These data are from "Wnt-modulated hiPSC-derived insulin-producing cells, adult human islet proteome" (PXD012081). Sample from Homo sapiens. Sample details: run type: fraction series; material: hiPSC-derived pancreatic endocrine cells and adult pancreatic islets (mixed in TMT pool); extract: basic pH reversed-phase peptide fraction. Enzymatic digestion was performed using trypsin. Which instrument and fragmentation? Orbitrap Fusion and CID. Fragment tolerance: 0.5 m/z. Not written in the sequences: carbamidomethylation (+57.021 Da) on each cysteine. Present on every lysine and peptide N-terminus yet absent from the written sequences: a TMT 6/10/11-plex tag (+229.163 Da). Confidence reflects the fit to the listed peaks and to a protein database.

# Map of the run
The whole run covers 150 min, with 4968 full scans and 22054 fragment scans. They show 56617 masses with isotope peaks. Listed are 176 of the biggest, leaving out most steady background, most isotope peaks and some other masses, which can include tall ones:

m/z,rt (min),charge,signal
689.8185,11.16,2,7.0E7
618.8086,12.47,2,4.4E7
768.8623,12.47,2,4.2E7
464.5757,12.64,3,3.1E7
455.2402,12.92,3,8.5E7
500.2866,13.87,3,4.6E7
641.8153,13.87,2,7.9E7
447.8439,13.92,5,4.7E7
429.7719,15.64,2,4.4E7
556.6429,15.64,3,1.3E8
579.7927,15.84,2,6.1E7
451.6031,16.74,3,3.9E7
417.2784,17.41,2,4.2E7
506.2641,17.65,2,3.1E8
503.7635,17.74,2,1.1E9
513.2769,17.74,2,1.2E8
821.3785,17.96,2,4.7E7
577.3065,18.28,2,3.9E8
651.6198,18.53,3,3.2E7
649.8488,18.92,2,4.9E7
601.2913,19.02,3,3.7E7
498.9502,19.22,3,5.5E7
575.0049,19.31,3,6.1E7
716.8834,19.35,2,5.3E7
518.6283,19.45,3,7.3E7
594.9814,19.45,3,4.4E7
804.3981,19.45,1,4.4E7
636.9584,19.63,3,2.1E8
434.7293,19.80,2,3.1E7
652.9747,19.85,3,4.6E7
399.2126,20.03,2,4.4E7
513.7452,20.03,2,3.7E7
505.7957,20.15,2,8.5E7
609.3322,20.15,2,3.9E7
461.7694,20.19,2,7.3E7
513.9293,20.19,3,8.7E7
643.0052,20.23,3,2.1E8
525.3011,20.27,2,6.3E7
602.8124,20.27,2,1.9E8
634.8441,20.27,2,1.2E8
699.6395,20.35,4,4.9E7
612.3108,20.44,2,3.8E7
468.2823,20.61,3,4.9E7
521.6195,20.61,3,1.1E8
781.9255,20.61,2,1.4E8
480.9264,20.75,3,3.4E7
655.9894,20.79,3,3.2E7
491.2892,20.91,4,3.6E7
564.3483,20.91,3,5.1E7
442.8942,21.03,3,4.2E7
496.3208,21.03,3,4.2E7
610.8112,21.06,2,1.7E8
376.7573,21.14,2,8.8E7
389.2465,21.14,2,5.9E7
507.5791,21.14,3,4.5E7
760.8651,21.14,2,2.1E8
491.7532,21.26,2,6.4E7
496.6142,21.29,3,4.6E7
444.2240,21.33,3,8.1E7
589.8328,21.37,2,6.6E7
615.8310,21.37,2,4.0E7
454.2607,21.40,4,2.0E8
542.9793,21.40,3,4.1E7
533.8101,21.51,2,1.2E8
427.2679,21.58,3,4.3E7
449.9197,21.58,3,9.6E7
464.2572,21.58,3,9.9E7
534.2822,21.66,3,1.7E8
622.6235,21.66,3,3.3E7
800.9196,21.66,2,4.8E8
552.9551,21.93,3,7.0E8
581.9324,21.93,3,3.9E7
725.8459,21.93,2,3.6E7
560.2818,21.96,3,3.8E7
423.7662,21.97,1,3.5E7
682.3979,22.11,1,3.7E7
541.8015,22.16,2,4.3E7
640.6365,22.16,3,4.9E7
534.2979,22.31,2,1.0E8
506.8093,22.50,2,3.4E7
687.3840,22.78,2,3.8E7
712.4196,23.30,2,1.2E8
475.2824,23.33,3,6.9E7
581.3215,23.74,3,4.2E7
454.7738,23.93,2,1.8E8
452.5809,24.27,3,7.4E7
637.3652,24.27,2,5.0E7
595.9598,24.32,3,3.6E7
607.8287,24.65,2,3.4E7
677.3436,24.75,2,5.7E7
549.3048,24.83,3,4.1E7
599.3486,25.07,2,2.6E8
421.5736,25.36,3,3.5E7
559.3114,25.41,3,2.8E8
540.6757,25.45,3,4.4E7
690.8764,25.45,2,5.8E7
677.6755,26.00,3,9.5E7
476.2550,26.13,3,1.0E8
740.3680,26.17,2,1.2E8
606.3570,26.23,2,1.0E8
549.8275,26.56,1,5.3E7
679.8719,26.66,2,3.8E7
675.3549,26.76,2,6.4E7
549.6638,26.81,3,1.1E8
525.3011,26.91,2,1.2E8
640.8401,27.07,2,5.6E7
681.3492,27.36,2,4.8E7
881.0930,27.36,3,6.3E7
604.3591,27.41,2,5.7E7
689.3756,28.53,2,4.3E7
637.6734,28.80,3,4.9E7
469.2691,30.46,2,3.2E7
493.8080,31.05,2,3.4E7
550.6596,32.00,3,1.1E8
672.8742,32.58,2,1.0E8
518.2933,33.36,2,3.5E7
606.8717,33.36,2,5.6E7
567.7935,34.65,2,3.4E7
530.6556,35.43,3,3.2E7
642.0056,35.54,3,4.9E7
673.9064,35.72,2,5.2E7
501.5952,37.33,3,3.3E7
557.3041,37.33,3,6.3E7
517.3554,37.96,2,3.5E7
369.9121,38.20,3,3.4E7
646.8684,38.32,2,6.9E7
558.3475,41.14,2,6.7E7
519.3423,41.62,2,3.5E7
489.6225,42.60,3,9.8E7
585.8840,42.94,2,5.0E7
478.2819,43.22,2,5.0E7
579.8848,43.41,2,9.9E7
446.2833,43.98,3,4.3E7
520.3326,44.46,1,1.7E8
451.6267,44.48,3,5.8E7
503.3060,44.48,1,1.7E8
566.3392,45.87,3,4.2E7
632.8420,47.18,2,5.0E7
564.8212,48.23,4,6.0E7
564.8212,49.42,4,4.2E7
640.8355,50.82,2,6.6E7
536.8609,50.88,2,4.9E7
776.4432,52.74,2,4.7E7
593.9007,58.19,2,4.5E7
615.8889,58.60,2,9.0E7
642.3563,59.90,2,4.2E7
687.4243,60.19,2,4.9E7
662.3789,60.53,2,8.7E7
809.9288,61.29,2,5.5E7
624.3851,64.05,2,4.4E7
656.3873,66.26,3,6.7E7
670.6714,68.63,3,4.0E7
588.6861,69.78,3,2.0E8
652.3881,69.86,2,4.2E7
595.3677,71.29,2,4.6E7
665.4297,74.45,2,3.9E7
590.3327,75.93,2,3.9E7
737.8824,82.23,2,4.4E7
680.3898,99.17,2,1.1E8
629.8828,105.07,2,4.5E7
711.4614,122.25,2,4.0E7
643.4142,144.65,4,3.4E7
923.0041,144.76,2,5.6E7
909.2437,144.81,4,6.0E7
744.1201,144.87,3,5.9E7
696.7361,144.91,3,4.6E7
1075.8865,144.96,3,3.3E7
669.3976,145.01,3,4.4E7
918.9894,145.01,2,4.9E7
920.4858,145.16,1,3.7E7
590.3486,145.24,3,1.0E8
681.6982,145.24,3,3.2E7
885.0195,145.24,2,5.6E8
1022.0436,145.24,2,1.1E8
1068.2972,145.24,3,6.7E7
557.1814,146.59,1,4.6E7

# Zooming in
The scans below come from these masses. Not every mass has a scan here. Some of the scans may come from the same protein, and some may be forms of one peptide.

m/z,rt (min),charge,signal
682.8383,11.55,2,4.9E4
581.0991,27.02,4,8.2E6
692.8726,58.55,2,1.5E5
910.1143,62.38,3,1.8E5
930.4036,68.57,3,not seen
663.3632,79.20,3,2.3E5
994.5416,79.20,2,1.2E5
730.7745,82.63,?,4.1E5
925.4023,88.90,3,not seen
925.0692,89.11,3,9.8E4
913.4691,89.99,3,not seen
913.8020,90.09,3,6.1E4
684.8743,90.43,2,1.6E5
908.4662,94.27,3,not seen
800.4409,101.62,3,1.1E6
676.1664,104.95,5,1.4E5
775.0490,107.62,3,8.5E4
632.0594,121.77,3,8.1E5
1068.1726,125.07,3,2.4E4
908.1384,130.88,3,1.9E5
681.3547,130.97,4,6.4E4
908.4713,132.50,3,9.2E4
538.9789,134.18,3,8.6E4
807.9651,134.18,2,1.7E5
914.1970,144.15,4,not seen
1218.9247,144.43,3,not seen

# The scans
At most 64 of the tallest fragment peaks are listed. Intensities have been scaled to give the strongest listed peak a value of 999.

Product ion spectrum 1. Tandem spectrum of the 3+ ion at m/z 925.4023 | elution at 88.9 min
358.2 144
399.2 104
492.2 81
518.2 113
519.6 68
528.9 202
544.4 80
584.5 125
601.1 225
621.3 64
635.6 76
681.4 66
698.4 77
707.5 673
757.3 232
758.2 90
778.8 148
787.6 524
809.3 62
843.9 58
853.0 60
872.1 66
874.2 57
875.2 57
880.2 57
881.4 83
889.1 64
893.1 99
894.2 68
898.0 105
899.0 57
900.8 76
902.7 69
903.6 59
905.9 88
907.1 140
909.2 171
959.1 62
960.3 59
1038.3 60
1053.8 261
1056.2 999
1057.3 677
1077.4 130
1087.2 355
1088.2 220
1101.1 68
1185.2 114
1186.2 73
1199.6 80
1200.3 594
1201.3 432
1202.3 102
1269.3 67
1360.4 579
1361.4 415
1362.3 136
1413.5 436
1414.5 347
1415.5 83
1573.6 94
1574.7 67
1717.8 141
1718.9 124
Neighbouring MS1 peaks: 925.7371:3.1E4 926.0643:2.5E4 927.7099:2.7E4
Interpreted peaks:
- 399.2: y(3) +SHR
- 601.1: y(5) +SD
- 757.3: y(7) +GV
- 872.1: y(8) +D
- 959.1: y(9) +S
- 1056.2: y(10) +P
- 528.9: y(10)++
- 1185.2: y(11) +E
- 1413.5: y(13) +PM
- 707.5: y(13)++
- 1573.6: y(14) +C
- 787.6: y(14)++
- 843.9: y(15)++ +I
- 1077.4: y(19)++
- 492.2: b(2) +FD
- 621.3: b(3) +E
- 809.3: b(5) +ST
- 544.4: b(7)++ +DY
- 1200.3: b(8) +I
- 1360.4: b(9) +C
- 1717.8: b(12) +PME
- 1038.3: y(10)-H2O
- 698.4: y(13)-H2O++
- 778.8: y(14)-NH3++ or y(14)-H2O++
- 1087.2: b(7) or b(17)++
- 758.2: y(7) 13C
- 1057.3: y(10) 13C
- 1186.2: y(11) 13C
- 1201.3: b(8) 13C
- 1361.4: b(9) 13C
- 1414.5: y(13) 13C
- 1574.7: y(14) 13C
- 1718.9: b(12) 13C
Proposed peptides:
1) FDESTDYICPMEPSDGVSDSHR via the M+1 peak, probability 99%
Protein: Liprin-beta-2 (PPFIBP2, Q8ND30)

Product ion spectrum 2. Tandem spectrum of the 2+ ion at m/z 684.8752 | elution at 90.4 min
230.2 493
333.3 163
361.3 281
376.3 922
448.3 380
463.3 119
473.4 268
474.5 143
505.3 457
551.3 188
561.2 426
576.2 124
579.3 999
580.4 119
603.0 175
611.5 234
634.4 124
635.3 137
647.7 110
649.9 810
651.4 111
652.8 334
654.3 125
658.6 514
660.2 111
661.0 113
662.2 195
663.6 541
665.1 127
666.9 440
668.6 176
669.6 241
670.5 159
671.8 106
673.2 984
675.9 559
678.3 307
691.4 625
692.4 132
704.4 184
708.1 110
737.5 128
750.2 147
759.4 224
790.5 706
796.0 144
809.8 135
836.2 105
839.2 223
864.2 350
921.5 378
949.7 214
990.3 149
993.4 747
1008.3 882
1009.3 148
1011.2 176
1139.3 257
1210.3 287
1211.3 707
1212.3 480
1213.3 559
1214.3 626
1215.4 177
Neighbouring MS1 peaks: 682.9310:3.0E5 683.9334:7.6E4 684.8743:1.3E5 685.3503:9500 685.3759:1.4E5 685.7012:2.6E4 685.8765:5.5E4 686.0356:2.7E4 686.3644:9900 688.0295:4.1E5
Interpreted peaks:
- 376.3: y(1) +K
- 505.3: y(2) +E
- 691.4: y(3) +W
- 790.5: y(4) +V
- 921.5: y(5) +M
- 361.3: b(1) +M
- 448.3: b(2) +S
- 579.3: b(3) +M
- 678.3: b(4) +V
- 993.4: b(6) +WE
- 561.2: b(3)-H2O
- 333.3: a(1)
- 551.3: a(3)
- 675.9: precursor-H2O++
- 580.4: b(3) 13C
- 692.4: y(3) 13C
Proposed peptides:
1) MSMVWEK, probability 99%
Protein: Dihydropyrimidinase-related protein 4 (DPYSL4, O14531)

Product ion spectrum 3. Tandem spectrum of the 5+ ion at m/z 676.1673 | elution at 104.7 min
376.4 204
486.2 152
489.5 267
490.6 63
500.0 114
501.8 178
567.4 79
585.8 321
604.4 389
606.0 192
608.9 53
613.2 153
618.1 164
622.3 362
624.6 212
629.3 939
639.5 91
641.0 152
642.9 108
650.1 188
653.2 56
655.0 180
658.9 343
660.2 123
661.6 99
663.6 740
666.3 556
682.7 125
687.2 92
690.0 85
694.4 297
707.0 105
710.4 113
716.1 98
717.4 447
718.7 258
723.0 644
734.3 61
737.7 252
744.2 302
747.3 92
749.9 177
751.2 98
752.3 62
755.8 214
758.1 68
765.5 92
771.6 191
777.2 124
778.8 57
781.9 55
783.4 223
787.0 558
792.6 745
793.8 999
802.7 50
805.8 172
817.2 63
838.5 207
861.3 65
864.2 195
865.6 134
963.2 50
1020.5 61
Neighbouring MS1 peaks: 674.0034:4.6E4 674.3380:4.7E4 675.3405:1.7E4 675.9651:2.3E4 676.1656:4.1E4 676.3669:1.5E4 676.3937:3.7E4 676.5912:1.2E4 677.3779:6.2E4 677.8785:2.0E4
Interpreted peaks: none made
Proposed peptides: not identified

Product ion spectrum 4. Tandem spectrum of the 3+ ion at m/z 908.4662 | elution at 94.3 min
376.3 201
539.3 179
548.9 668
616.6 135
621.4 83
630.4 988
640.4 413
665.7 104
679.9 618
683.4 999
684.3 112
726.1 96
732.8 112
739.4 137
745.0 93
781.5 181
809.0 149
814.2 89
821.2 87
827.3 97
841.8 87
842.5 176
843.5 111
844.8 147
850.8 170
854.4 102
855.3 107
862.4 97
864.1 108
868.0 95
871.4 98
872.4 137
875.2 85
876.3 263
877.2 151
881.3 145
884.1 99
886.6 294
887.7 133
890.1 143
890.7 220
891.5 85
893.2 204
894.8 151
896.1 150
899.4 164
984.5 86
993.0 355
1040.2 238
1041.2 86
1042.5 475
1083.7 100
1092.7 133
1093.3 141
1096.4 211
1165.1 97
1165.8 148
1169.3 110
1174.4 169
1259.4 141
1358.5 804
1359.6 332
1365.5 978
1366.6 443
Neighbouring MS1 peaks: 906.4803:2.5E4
Interpreted peaks:
- 376.3: y(1) +K
- 539.3: y(2) +Y
- 640.4: y(3) +T
- 739.4: y(4) +V
- 1169.3: y(8)
- 1365.5: y(10) +PV
- 683.4: y(10)++
- 732.8: y(11)++ +V
- 781.5: b(5)
- 1096.4: b(8) +EGE
- 548.9: b(8)++
- 1259.4: b(9) +Y
- 630.4: b(9)++
- 1358.5: b(10) +V
- 679.9: b(10)++
- 842.5: b(13)++ +PVE
- 871.4: b(14)++ +G
- 993.0: b(16)++ +DE
- 1042.5: b(17)++ +V
- 1093.3: b(18)++ +T
- 1174.4: b(19)++ +Y
- 1359.6: b(10) 13C
- 1366.6: y(10) 13C
Proposed peptides:
1) HISDVEGEYVPVEGDEVTYK, probability 99%
Protein: Calcium-regulated heat-stable protein 1 (CARHSP1, Q9Y2V2)

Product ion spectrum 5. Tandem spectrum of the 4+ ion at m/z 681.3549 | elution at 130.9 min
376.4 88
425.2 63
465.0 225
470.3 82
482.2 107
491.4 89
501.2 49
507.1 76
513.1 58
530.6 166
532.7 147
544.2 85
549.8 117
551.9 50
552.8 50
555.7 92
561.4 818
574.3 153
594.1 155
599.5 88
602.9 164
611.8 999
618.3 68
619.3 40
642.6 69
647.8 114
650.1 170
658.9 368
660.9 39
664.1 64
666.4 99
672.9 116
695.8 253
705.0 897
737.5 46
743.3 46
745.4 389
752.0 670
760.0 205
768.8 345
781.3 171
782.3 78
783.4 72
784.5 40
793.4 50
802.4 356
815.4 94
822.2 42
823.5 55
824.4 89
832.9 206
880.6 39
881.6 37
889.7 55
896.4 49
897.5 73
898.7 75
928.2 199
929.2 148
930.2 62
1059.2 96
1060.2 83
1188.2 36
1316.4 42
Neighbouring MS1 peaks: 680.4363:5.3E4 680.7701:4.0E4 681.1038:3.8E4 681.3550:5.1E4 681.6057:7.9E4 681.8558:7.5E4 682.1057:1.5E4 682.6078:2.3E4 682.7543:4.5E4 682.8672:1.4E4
Interpreted peaks:
- 376.4: y(1) +K
- 491.4: y(2) +D
- 611.8: y(7)++
- 768.8: y(9)++ +QW
- 832.9: y(10)++ +Q
- 745.4: y(14)+++
- 618.3: b(3) +EMQ
- 781.3: b(4) +Y
- 823.5: y(10)-H2O++
- 782.3: b(4) 13C
Proposed peptides:
1) EMQYFMQQWTGTNKDK, probability 99%
Protein: Microtubule-associated protein 1B (MAP1B, P46821)

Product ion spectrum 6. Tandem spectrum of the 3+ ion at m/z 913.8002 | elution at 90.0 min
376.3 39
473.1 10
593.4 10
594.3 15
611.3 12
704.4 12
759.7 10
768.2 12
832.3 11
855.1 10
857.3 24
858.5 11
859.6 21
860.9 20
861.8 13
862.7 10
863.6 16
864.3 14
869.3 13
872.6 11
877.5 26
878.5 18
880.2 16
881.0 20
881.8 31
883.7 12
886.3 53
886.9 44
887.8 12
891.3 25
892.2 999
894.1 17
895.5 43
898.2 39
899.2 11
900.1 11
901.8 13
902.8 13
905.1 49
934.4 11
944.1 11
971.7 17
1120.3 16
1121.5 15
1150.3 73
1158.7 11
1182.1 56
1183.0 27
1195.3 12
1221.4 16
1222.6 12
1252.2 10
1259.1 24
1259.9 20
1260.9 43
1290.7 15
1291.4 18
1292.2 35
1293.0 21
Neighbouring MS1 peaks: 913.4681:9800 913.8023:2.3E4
Interpreted peaks:
- 376.3: y(1) +K
- 898.2: y(11)++
Proposed peptides:
1) EM[+15.9949]QYFMQQWTGTNKDK via the M+1 peak, probability 75%
2) something else, probability 25%
Protein: Microtubule-associated protein 1B (MAP1B, P46821), if the peptide is right

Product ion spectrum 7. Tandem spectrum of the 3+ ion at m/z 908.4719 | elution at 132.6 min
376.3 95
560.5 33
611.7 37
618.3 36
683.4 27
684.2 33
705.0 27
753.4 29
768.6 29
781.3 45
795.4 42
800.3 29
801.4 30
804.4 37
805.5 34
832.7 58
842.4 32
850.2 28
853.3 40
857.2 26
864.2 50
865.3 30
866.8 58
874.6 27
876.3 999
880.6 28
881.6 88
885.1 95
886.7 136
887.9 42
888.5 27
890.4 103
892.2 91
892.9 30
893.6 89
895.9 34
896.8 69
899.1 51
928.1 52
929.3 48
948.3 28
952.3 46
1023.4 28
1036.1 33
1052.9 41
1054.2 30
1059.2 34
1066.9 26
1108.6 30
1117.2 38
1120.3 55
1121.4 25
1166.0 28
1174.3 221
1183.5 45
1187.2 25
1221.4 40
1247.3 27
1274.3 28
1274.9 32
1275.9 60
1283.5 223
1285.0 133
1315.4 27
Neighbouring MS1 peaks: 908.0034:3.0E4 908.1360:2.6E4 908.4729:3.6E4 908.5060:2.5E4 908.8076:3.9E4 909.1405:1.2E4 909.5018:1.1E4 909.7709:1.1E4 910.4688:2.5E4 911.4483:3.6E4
Interpreted peaks:
- 376.3: y(1) +K
- 1221.4: y(7)
- 1052.9: y(13)++
- 618.3: b(3) +EMQ
- 781.3: b(4) +Y
- 1059.2: b(6) +FM
- 1315.4: b(8) +QQ
- 1174.3: b(15)++
Proposed peptides:
1) EMQYFMQQWTGTNKDK via the M+1 peak, probability 99%
Protein: Microtubule-associated protein 1B (MAP1B, P46821)

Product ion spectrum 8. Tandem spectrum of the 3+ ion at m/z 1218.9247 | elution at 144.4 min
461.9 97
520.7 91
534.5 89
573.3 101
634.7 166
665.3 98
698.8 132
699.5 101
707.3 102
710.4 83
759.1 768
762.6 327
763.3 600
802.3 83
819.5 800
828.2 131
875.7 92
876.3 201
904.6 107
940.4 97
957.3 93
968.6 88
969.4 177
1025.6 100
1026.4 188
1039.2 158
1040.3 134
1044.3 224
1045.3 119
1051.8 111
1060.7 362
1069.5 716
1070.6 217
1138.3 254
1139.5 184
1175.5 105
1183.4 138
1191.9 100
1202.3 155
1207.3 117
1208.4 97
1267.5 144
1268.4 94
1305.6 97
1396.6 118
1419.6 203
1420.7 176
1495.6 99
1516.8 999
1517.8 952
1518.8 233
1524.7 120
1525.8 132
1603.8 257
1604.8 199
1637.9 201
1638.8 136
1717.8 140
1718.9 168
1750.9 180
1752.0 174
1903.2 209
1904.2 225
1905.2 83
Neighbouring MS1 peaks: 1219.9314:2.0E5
Interpreted peaks:
- 534.5: y(3) +TGK
- 665.3: y(4) +M
- 828.2: y(5) +Y
- 957.3: y(6) +E
- 1419.6: y(10)
- 1516.8: y(11) +P
- 759.1: y(11)++
- 1603.8: y(12) +S
- 1717.8: y(13) +N
- 573.3: b(3) +DID
- 710.4: b(4) +H
- 940.4: b(6) +ET
- 1267.5: b(9) +VVE
- 634.7: b(9)++
- 1396.6: b(10) +E
- 698.8: b(10)++
- 1524.7: b(11) +Q
- 763.3: b(11)++
- 1637.9: b(12) +I
- 819.5: b(12)++
- 1750.9: b(13) +I
- 876.3: b(13)++
- 904.6: b(14)++ +G
- 969.4: b(15)++ +E
- 1069.5: b(17)++ +NS
- 1495.6: b(24)++
- 1060.7: b(17)-H2O++
- 1026.4: b(16)++ or y(7)-H2O
- 1305.6: b(21)++ or y(9)-NH3
- 1268.4: b(9) 13C
- 1420.7: y(10) 13C
- 1517.8: y(11) 13C
- 1525.8: b(11) 13C
- 1604.8: y(12) 13C
- 1638.8: b(12) 13C
- 1718.9: y(13) 13C
- 1752.0: b(13) 13C
Proposed peptides:
1) DIDHETVVEEQIIGENSPPDYSEYMTGK via the M+1 peak, probability 98%
Protein: Transcriptional repressor protein YY1 (YY1, P25490)

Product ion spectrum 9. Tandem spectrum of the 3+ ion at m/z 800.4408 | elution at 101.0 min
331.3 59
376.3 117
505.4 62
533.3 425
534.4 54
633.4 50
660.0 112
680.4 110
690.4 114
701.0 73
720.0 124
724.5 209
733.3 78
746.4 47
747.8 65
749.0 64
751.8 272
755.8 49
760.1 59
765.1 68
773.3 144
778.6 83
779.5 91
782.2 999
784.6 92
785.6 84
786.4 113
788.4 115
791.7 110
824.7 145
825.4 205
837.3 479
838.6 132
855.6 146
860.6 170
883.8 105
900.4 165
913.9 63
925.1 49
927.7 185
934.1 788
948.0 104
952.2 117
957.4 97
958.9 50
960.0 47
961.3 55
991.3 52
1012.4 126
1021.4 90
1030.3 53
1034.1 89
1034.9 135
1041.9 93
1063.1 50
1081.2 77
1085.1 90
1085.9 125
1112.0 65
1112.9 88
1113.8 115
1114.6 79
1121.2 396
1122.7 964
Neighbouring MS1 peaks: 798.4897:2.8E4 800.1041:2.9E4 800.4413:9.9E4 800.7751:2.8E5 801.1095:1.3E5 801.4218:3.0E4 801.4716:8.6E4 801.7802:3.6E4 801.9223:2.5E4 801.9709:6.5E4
Interpreted peaks:
- 376.3: y(1) +K
- 633.4: y(3) +QE
- 690.4: y(4) +G
- 837.3: y(5) +F
- 720.0: y(8)++ +KED
- 825.4: y(10)++ +PI
- 860.6: y(11)++ +A
- 934.1: y(12)++ +F
- 533.3: b(3) +STD
- 680.4: b(4) +F
- 660.0: b(8)++
- 724.5: b(9)++ +E
- 782.2: b(10)++ +D
- 855.6: b(11)++ +F
- 948.0: b(13)++ +GQ
- 925.1: y(12)-H2O++
- 733.3: b(5)-H2O
- 534.4: b(3) 13C
Proposed peptides:
1) STDFAPIKEDFGQEK, probability 99%
Protein: Microtubule-associated protein 1B (MAP1B, P46821)

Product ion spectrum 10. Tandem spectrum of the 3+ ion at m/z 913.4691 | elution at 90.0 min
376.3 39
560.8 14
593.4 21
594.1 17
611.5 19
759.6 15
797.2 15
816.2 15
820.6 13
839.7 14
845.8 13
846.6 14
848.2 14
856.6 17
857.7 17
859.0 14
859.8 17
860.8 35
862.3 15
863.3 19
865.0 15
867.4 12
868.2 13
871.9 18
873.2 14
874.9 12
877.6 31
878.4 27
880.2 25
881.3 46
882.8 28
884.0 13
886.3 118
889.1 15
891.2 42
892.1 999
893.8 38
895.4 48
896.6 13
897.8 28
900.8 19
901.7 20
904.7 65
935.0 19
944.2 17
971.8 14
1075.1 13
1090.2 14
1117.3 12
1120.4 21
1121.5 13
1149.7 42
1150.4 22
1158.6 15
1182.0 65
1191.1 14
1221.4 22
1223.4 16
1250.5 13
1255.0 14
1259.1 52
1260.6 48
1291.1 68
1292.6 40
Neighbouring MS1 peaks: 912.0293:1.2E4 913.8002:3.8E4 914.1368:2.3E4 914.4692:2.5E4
Interpreted peaks:
- 376.3: y(1) +K
- 1120.4: y(6)
- 1221.4: y(7) +T
- 897.8: y(11)++
- 1121.5: y(6) 13C
Proposed peptides:
1) EM[+15.9949]QYFMQQWTGTNKDK, probability 90%
Protein: Microtubule-associated protein 1B (MAP1B, P46821)

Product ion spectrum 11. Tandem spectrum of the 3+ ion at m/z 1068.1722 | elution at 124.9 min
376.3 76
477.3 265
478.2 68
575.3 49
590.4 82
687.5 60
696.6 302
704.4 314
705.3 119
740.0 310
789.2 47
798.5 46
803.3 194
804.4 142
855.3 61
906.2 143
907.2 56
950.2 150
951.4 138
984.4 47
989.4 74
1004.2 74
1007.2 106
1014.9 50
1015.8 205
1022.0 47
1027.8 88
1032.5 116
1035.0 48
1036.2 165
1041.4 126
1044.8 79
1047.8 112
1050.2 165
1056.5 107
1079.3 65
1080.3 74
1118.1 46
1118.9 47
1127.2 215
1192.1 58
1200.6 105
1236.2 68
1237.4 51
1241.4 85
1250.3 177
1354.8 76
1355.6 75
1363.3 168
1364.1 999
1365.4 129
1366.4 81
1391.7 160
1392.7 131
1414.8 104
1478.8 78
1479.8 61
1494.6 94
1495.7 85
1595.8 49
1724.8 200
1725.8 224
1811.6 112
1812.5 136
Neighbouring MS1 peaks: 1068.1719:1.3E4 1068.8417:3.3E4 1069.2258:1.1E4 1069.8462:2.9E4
Interpreted peaks:
- 376.3: y(1) +K
- 477.3: y(2) +T
- 590.4: y(3) +I
- 704.4: y(4) +N
- 803.3: y(5) +V
- 950.2: y(6) +F
- 1391.7: y(10)
- 696.6: y(10)++
- 1478.8: y(11) +S
- 740.0: y(11)++
- 855.3: y(13)++ +TE
- 984.4: y(15)++ +EE
- 1041.4: y(16)++ +N[+0.9840]
- 575.3: b(3) +DVM
- 1007.2: b(7)
- 1494.6: b(11)
- 1595.8: b(12) +T
- 798.5: b(12)++
- 1724.8: b(13) +E
- 1811.6: b(14) +S
- 1127.2: b(18)++
- 1200.6: b(19)++ +F
- 1250.3: b(20)++ +V
- 1363.3: b(22)++ +NI
- 1032.5: y(16)-H2O++
- 789.2: b(12)-H2O++
- 1118.1: b(18)-H2O++
- 906.2: b(6) or b(14)++
- 478.2: y(2) 13C
- 705.3: y(4) 13C
- 1392.7: y(10) 13C
- 1479.8: y(11) 13C
- 1495.7: b(11) 13C
- 1725.8: b(13) 13C
- 1812.5: b(14) 13C
Proposed peptides:
1) DVMSDETNN[+0.9840]EETESPSQEFVNITK, probability 60%
2) DVMSDETN[+0.9840]NEETESPSQEFVNITK, probability 35%
Localization is not certain.
Protein: Microtubule-associated protein 1B (MAP1B, P46821)

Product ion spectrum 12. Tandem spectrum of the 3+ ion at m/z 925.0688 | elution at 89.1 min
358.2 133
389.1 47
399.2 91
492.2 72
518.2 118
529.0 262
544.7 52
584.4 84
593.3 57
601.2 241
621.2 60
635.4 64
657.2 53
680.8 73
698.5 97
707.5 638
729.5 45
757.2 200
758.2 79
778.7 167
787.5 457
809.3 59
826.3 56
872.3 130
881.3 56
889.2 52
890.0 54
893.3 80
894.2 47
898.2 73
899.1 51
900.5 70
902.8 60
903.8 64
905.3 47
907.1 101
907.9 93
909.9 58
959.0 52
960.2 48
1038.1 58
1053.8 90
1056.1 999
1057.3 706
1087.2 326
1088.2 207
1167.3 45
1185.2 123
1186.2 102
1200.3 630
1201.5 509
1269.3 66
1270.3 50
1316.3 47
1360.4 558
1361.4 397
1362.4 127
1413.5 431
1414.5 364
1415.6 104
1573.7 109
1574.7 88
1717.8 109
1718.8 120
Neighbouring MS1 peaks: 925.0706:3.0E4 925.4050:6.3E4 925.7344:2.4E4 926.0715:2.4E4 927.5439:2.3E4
Interpreted peaks:
- 399.2: y(3) +SHR
- 601.2: y(5) +SD
- 757.2: y(7) +GV
- 872.3: y(8) +D
- 1056.1: y(10) +PS
- 529.0: y(10)++
- 1185.2: y(11) +E
- 1316.3: y(12) +M
- 1413.5: y(13) +P
- 707.5: y(13)++
- 1573.7: y(14) +C
- 787.5: y(14)++
- 492.2: b(2) +FD
- 621.2: b(3) +E
- 809.3: b(5) +ST
- 1200.3: b(8) +DYI
- 1360.4: b(9) +C
- 1717.8: b(12) +PME
- 584.4: y(11)-H2O++
- 698.5: y(13)-H2O++ or y(13)-NH3++
- 778.7: y(14)-NH3++ or y(14)-H2O++
- 1087.2: b(17)++ or b(7)
- 758.2: y(7) 13C
- 1057.3: y(10) 13C
- 1186.2: y(11) 13C
- 1201.5: b(8) 13C
- 1361.4: b(9) 13C
- 1414.5: y(13) 13C
- 1574.7: y(14) 13C
- 1718.8: b(12) 13C
Proposed peptides:
1) FDESTDYICPMEPSDGVSDSHR, probability 99%
Protein: Liprin-beta-2 (PPFIBP2, Q8ND30)

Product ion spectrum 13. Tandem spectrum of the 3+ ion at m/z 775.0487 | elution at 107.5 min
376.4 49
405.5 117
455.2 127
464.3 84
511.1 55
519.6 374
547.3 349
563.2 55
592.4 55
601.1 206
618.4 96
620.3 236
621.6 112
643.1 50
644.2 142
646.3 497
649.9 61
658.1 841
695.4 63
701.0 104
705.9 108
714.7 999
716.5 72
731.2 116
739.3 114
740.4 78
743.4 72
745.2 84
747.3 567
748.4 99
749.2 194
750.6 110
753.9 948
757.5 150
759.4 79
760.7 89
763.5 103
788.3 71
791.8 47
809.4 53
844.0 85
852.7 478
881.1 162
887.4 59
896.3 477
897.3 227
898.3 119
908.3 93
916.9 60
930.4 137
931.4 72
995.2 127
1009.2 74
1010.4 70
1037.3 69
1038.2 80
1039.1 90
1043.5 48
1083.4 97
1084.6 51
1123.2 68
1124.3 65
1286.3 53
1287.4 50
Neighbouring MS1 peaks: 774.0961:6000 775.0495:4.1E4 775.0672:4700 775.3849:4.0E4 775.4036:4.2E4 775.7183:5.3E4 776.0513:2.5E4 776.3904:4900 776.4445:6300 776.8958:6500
Interpreted peaks:
- 464.3: y(3) +ECR
- 563.2: y(4) +V
- 620.3: y(5) +G
- 749.2: y(6) +E
- 896.3: y(7) +F
- 1009.2: y(8) +I
- 1286.3: y(10) +YN
- 644.2: y(10)++
- 695.4: b(4)
- 809.4: b(5) +N
- 405.5: b(5)++
- 908.3: b(6) +V
- 455.2: b(6)++
- 519.6: b(7)++ +E
- 601.1: b(8)++ +Y
- 658.1: b(9)++ +N
- 714.7: b(10)++ +I
- 852.7: b(12)++ +FE
- 881.1: b(13)++ +G
- 930.4: b(14)++ +V
- 995.2: b(15)++ +E
- 731.2: y(6)-H2O
- 897.3: y(7) 13C
- 1287.4: y(10) 13C
Proposed peptides:
1) THNLNVEYNIFEGVECR, probability 99%
Protein: Dihydropyrimidinase-related protein 4 (DPYSL4, O14531)

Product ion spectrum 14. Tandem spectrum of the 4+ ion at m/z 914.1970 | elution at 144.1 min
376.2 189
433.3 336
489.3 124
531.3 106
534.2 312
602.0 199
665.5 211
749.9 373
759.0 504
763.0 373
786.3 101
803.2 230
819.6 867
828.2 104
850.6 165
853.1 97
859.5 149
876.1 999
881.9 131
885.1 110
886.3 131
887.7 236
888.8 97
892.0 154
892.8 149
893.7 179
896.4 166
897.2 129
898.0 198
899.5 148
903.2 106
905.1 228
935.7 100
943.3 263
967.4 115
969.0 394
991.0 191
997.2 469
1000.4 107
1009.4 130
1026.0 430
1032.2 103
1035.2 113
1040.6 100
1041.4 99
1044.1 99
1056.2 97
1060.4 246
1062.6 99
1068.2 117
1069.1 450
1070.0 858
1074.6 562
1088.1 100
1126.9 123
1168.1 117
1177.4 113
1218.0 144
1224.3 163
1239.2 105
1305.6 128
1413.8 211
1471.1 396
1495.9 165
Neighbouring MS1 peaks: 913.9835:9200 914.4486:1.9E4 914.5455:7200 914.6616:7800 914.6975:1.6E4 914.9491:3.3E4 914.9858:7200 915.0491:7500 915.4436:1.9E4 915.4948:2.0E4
Interpreted peaks:
- 376.2: y(1) +K
- 433.3: y(2) +G
- 534.2: y(3) +T
- 665.5: y(4) +M
- 828.2: y(5) +Y
- 759.0: y(11)++
- 859.5: y(13)++ +NS
- 1009.4: y(16)++ +IGE
- 763.0: b(11)++
- 819.6: b(12)++ +I
- 876.1: b(13)++ +I
- 969.0: b(15)++ +GE
- 1026.0: b(16)++ +N
- 1070.0: b(17)++ +S
- 1224.3: b(20)++ +PPD
- 1413.8: b(23)++ +YSE
- 1305.6: b(21)++ or y(9)-NH3
Proposed peptides:
1) DIDHETVVEEQIIGENSPPDYSEYMTGK, probability 90%
Protein: Transcriptional repressor protein YY1 (YY1, P25490)

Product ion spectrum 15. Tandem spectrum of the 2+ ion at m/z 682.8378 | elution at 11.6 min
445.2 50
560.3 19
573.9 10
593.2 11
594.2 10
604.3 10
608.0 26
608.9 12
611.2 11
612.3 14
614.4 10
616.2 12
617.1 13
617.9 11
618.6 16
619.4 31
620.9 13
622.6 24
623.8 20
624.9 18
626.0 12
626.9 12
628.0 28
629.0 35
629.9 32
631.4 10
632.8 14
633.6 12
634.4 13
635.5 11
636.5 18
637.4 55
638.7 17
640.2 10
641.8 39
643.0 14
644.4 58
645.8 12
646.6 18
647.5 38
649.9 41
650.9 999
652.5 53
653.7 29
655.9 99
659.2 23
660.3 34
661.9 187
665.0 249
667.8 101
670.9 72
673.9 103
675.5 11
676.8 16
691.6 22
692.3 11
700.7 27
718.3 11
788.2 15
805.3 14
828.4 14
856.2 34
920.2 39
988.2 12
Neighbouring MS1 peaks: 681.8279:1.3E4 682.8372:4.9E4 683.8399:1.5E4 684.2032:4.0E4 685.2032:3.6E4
Interpreted peaks:
- 445.2: y(4)
- 920.2: b(6)
- 673.9: precursor-H2O++
Proposed peptides:
1) M[+15.9949]AEVEDQAAR, probability 90%
Protein: ATP-dependent RNA helicase DDX42 (DDX42, Q86XP3)

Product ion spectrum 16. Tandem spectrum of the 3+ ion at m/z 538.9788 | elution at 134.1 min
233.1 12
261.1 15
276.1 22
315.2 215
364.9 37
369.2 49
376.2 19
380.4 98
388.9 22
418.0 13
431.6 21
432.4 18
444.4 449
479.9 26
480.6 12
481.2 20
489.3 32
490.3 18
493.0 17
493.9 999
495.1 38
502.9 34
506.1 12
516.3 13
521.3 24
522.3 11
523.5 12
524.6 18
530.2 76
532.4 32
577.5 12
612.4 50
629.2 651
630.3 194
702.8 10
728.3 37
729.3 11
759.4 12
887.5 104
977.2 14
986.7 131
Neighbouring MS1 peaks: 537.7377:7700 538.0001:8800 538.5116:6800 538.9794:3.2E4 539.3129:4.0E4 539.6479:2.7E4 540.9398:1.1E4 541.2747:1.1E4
Interpreted peaks:
- 369.2: y(3) +PPR
- 532.4: y(4) +Y
- 629.2: y(5) +P
- 315.2: y(5)++
- 728.3: y(6) +V
- 364.9: y(6)++
- 612.4: b(4)
- 380.4: b(5)++ +F
- 887.5: b(6) +Q
- 986.7: b(7) +V
- 493.9: b(7)++
- 444.4: b(2) or b(6)++
- 630.3: y(5) 13C
- 729.3: y(6) 13C
Proposed peptides:
1) TLPAFQVPYPPR, probability 99%
Protein: Endoplasmic reticulum protein SC65 (P3H4, Q92791)

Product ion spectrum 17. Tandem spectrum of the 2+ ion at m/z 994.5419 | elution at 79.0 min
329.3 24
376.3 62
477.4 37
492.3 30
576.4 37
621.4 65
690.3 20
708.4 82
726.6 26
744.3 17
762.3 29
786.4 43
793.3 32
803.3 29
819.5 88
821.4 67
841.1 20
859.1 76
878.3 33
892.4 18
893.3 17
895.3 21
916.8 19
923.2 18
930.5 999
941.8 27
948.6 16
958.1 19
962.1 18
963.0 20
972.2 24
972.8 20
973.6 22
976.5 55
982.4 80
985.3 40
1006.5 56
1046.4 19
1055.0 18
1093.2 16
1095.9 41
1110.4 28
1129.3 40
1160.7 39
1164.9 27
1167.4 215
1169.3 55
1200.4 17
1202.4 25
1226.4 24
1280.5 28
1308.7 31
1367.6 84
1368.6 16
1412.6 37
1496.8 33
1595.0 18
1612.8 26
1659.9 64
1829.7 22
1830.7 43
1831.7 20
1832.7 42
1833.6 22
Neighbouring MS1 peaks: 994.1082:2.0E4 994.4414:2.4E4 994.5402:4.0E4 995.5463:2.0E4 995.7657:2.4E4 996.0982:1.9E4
Interpreted peaks:
- 376.3: y(1) +K
- 576.4: y(3) +TV
- 762.3: y(5) +GE
- 819.5: y(6) +G
- 982.4: y(7) +Y
- 1110.4: y(8) +Q
- 1167.4: y(9) +G
- 1280.5: y(10) +I
- 1367.6: y(11) +S
- 1659.9: y(13) +YE
- 329.3: b(1) +V
- 492.3: b(2) +Y
- 621.4: b(3) +E
- 708.4: b(4) +S
- 821.4: b(5) +I
- 878.3: b(6) +G
- 1006.5: b(7) +Q
- 1412.6: b(11)
- 1612.8: b(13) +TV
- 690.3: b(4)-H2O
- 803.3: b(5)-H2O
- 793.3: a(5)
- 1368.6: y(11) 13C
Proposed peptides:
1) VYESIGQYGGETVK, probability 99%
Protein: Protein PALS1 (PALS1, Q8N3R9)

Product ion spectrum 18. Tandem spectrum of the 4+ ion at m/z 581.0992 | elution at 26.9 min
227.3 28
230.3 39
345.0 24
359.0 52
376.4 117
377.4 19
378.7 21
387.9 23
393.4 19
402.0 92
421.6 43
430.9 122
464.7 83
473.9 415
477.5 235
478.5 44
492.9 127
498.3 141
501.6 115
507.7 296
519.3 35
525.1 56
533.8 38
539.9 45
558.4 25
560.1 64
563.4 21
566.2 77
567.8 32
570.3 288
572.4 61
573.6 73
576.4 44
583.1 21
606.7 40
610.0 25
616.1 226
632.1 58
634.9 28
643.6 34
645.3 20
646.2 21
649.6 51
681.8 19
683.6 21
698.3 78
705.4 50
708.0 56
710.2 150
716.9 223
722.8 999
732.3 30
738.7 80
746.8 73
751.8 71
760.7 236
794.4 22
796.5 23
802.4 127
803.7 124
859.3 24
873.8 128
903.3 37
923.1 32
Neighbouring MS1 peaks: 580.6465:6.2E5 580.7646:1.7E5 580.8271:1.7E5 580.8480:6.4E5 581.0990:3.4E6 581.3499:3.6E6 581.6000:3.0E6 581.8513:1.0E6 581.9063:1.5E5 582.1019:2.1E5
Interpreted peaks:
- 376.4: y(1) +K
- 477.5: y(2) +T
- 576.4: y(3) +V
- 402.0: y(5)++ +PE
- 803.7: b(3) +KES
- 710.2: b(6)++ +KEE
- 473.9: b(6)+++
- 760.7: b(7)++ +T
- 873.8: b(9)++ +PE
- 616.1: b(10)+++ +V
- 377.4: y(1) 13C
- 478.5: y(2) 13C
Proposed peptides:
1) KESKEETPEVTK, probability 99%
Protein: Microtubule-associated protein 1B (MAP1B, P46821)

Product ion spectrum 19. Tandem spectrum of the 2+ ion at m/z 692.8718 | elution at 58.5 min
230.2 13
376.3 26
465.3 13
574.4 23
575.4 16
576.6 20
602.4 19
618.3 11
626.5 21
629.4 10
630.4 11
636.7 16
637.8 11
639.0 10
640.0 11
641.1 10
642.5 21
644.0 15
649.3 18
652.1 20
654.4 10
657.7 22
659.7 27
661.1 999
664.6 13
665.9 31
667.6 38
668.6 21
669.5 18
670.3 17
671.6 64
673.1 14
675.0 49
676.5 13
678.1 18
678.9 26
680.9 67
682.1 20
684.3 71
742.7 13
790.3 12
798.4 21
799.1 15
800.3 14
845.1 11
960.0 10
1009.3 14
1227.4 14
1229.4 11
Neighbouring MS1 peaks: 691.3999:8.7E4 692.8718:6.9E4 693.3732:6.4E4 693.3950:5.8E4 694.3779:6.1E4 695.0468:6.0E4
Interpreted peaks:
- 376.3: y(1) +K
Proposed peptides:
1) M[+15.9949]SMVWEK, probability 60%
2) MSM[+15.9949]VWEK, probability 30%
3) something else, probability 10%
Localization is not certain.
Protein: Dihydropyrimidinase-related protein 4 (DPYSL4, O14531)

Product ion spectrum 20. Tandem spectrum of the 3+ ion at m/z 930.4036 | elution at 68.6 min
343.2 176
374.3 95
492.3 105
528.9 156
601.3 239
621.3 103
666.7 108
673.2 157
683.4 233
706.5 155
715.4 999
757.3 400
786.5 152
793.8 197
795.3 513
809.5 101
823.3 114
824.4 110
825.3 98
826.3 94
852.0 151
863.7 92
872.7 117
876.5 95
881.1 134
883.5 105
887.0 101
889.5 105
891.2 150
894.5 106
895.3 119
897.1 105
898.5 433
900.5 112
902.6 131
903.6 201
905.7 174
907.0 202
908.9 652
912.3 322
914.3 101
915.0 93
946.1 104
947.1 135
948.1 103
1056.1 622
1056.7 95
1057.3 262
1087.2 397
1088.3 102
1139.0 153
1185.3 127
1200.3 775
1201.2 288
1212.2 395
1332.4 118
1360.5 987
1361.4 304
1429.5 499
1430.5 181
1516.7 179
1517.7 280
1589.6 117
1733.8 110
Compared with scan 12, this peptide measures about 16.00 Da heavier. The peaks in common include that scan's b(3), b(8), b(9), y(5), y(7), y(10), y(10)++ and y(11). Shifted by that mass, divided by the ion's charge: that scan's y(12) to 1332.4, y(13) to 1429.5, y(13)++ to 715.4, y(14) to 1589.6, y(14)++ to 795.3.
Interpreted peaks:
- 601.3: y(5)
- 757.3: y(7) +GV
- 1056.1: y(10) +PSD
- 528.9: y(10)++
- 1185.3: y(11) +E
- 1332.4: y(12) +M[+15.9949]
- 666.7: y(12)++
- 1429.5: y(13) +P
- 715.4: y(13)++
- 1589.6: y(14) +C
- 795.3: y(14)++
- 852.0: y(15)++ +I
- 492.3: b(2) +FD
- 621.3: b(3) +E
- 1087.2: b(7)
- 1200.3: b(8) +I
- 1360.5: b(9) +C
- 1139.0: b(18)++
- 793.8: b(11)-H2O++
- 907.0: b(13)-H2O++
- 1088.3: b(7) 13C
- 1201.2: b(8) 13C
- 1361.4: b(9) 13C
- 1430.5: y(13) 13C
Proposed peptides:
1) FDESTDYICPM[+15.9949]EPSDGVSDSHR, probability 99%
Protein: Liprin-beta-2 (PPFIBP2, Q8ND30)

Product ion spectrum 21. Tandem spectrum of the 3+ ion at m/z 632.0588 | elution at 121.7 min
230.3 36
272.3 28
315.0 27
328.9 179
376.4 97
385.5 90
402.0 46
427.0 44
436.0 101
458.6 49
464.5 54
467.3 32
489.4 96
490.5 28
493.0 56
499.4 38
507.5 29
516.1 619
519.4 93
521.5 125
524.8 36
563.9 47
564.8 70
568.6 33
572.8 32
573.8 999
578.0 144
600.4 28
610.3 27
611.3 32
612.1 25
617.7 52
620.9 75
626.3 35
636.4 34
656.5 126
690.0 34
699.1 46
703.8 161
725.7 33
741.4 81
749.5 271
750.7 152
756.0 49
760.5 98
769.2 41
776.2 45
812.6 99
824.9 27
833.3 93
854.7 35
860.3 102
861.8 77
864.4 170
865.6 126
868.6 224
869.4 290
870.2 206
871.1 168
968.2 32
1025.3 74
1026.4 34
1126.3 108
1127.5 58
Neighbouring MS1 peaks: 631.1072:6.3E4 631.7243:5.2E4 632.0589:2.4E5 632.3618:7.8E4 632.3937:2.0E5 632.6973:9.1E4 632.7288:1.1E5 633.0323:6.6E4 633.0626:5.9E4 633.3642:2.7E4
Interpreted peaks:
- 376.4: y(1) +K
- 489.4: y(2) +L
- 636.4: y(3) +F
- 749.5: y(4) +L
- 864.4: y(5) +D
- 725.7: y(8)++ +KLD
- 776.2: y(9)++ +T
- 516.1: b(5)++
- 573.8: b(6)++ +D
- 703.8: b(8)++ +LF
- 750.7: y(4) 13C
Proposed peptides:
1) NTKLDDLFLK, probability 99%
Protein: Leucine-rich PPR motif-containing protein, mitochondrial (LRPPRC, P42704)

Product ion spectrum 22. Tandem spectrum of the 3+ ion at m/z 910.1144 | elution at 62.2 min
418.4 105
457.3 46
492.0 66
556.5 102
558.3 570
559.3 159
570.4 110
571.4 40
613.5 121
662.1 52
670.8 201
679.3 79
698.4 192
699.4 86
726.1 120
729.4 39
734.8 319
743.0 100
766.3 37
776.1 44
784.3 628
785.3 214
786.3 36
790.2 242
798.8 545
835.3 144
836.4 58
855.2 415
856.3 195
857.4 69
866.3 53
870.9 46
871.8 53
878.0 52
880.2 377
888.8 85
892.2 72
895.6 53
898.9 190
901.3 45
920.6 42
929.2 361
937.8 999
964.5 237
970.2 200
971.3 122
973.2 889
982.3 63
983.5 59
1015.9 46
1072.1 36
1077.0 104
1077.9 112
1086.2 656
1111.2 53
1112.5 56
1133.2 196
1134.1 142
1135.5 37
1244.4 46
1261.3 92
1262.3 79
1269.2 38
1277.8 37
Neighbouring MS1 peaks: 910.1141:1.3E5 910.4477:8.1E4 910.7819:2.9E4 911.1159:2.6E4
Interpreted peaks:
- 558.3: y(5)
- 784.3: y(7) +PE
- 855.2: y(8) +A
- 970.2: y(9) +D
- 1133.2: y(10) +Y
- 1261.3: y(11) +Q
- 1015.9: y(17)++
- 457.3: b(2) +NI
- 570.4: b(3) +I
- 698.4: b(4) +Q
- 835.3: b(5) +H
- 418.4: b(5)++
- 982.3: b(6) +F
- 556.5: b(7)++ +E
- 613.5: b(8)++ +N
- 670.8: b(9)++ +N
- 734.8: b(10)++ +Q
- 798.8: b(11)++ +Q
- 880.2: b(12)++ +Y
- 937.8: b(13)++ +D
- 973.2: b(14)++ +A
- 1086.2: b(16)++ +PE
- 766.3: y(7)-H2O
- 1244.4: y(11)-NH3
- 1077.0: b(16)-H2O++
- 964.5: b(6)-H2O or b(14)-NH3++
- 559.3: y(5) 13C
- 571.4: b(3) 13C
- 699.4: b(4) 13C
- 785.3: y(7) 13C
- 836.4: b(5) 13C
- 856.3: y(8) 13C
- 971.3: y(9) 13C
- 1134.1: y(10) 13C
- 1262.3: y(11) 13C
Proposed peptides:
1) NIIQHFENNQQYDAPEPGTQR, probability 99%
Protein: Rho guanine nucleotide exchange factor 11 (ARHGEF11, O15085)

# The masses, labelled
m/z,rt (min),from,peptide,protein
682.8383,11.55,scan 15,M[+15.9949]AEVEDQAAR,DDX42
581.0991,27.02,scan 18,KESKEETPEVTK,MAP1B
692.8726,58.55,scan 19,M[+15.9949]SMVWEK (site uncertain),DPYSL4
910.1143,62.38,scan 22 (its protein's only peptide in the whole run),NIIQHFENNQQYDAPEPGTQR,ARHGEF11 (rests on one peptide)
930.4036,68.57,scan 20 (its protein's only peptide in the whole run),FDESTDYICPM[+15.9949]EPSDGVSDSHR,PPFIBP2 (rests on one peptide)
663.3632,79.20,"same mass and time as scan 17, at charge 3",VYESIGQYGGETVK,PALS1
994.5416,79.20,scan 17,VYESIGQYGGETVK,PALS1
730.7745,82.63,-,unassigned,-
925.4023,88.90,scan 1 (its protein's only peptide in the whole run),FDESTDYICPMEPSDGVSDSHR via the M+1 peak,PPFIBP2 (rests on one peptide)
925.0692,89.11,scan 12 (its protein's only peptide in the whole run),FDESTDYICPMEPSDGVSDSHR,PPFIBP2 (rests on one peptide)
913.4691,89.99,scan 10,EM[+15.9949]QYFMQQWTGTNKDK,MAP1B
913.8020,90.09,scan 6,EM[+15.9949]QYFMQQWTGTNKDK via the M+1 peak (uncertain),"MAP1B, if the peptide is right"
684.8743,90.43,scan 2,MSMVWEK,DPYSL4
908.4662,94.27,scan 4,HISDVEGEYVPVEGDEVTYK,CARHSP1
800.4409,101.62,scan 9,STDFAPIKEDFGQEK,MAP1B
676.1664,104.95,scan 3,unassigned,-
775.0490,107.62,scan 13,THNLNVEYNIFEGVECR,DPYSL4
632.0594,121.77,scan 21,NTKLDDLFLK,LRPPRC
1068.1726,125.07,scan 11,DVMSDETNN[+0.9840]EETESPSQEFVNITK (site uncertain),MAP1B
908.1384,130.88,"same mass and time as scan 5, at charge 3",EMQYFMQQWTGTNKDK,MAP1B
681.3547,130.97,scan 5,EMQYFMQQWTGTNKDK,MAP1B
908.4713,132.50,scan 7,EMQYFMQQWTGTNKDK via the M+1 peak,MAP1B
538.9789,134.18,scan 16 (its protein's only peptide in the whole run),TLPAFQVPYPPR,P3H4 (rests on one peptide)
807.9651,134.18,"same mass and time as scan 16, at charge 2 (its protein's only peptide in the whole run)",TLPAFQVPYPPR,P3H4 (rests on one peptide)
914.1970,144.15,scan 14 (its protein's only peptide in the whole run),DIDHETVVEEQIIGENSPPDYSEYMTGK,YY1 (rests on one peptide)
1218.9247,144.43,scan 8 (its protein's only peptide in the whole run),DIDHETVVEEQIIGENSPPDYSEYMTGK via the M+1 peak,YY1 (rests on one peptide)

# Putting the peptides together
- Scans 2, 13 and 19: 2 peptides of Dihydropyrimidinase-related protein 4 (DPYSL4, O14531). These scans cover residues 362-368 and 424-440 of its 572 residues.
- Scans 5, 7, 9, 10, 11 and 18: 4 peptides of Microtubule-associated protein 1B (MAP1B, P46821). These scans cover residues 433-448, 559-570, 1141-1164 and 1462-1476 of its 2468 residues. Scan 6 may belong here too.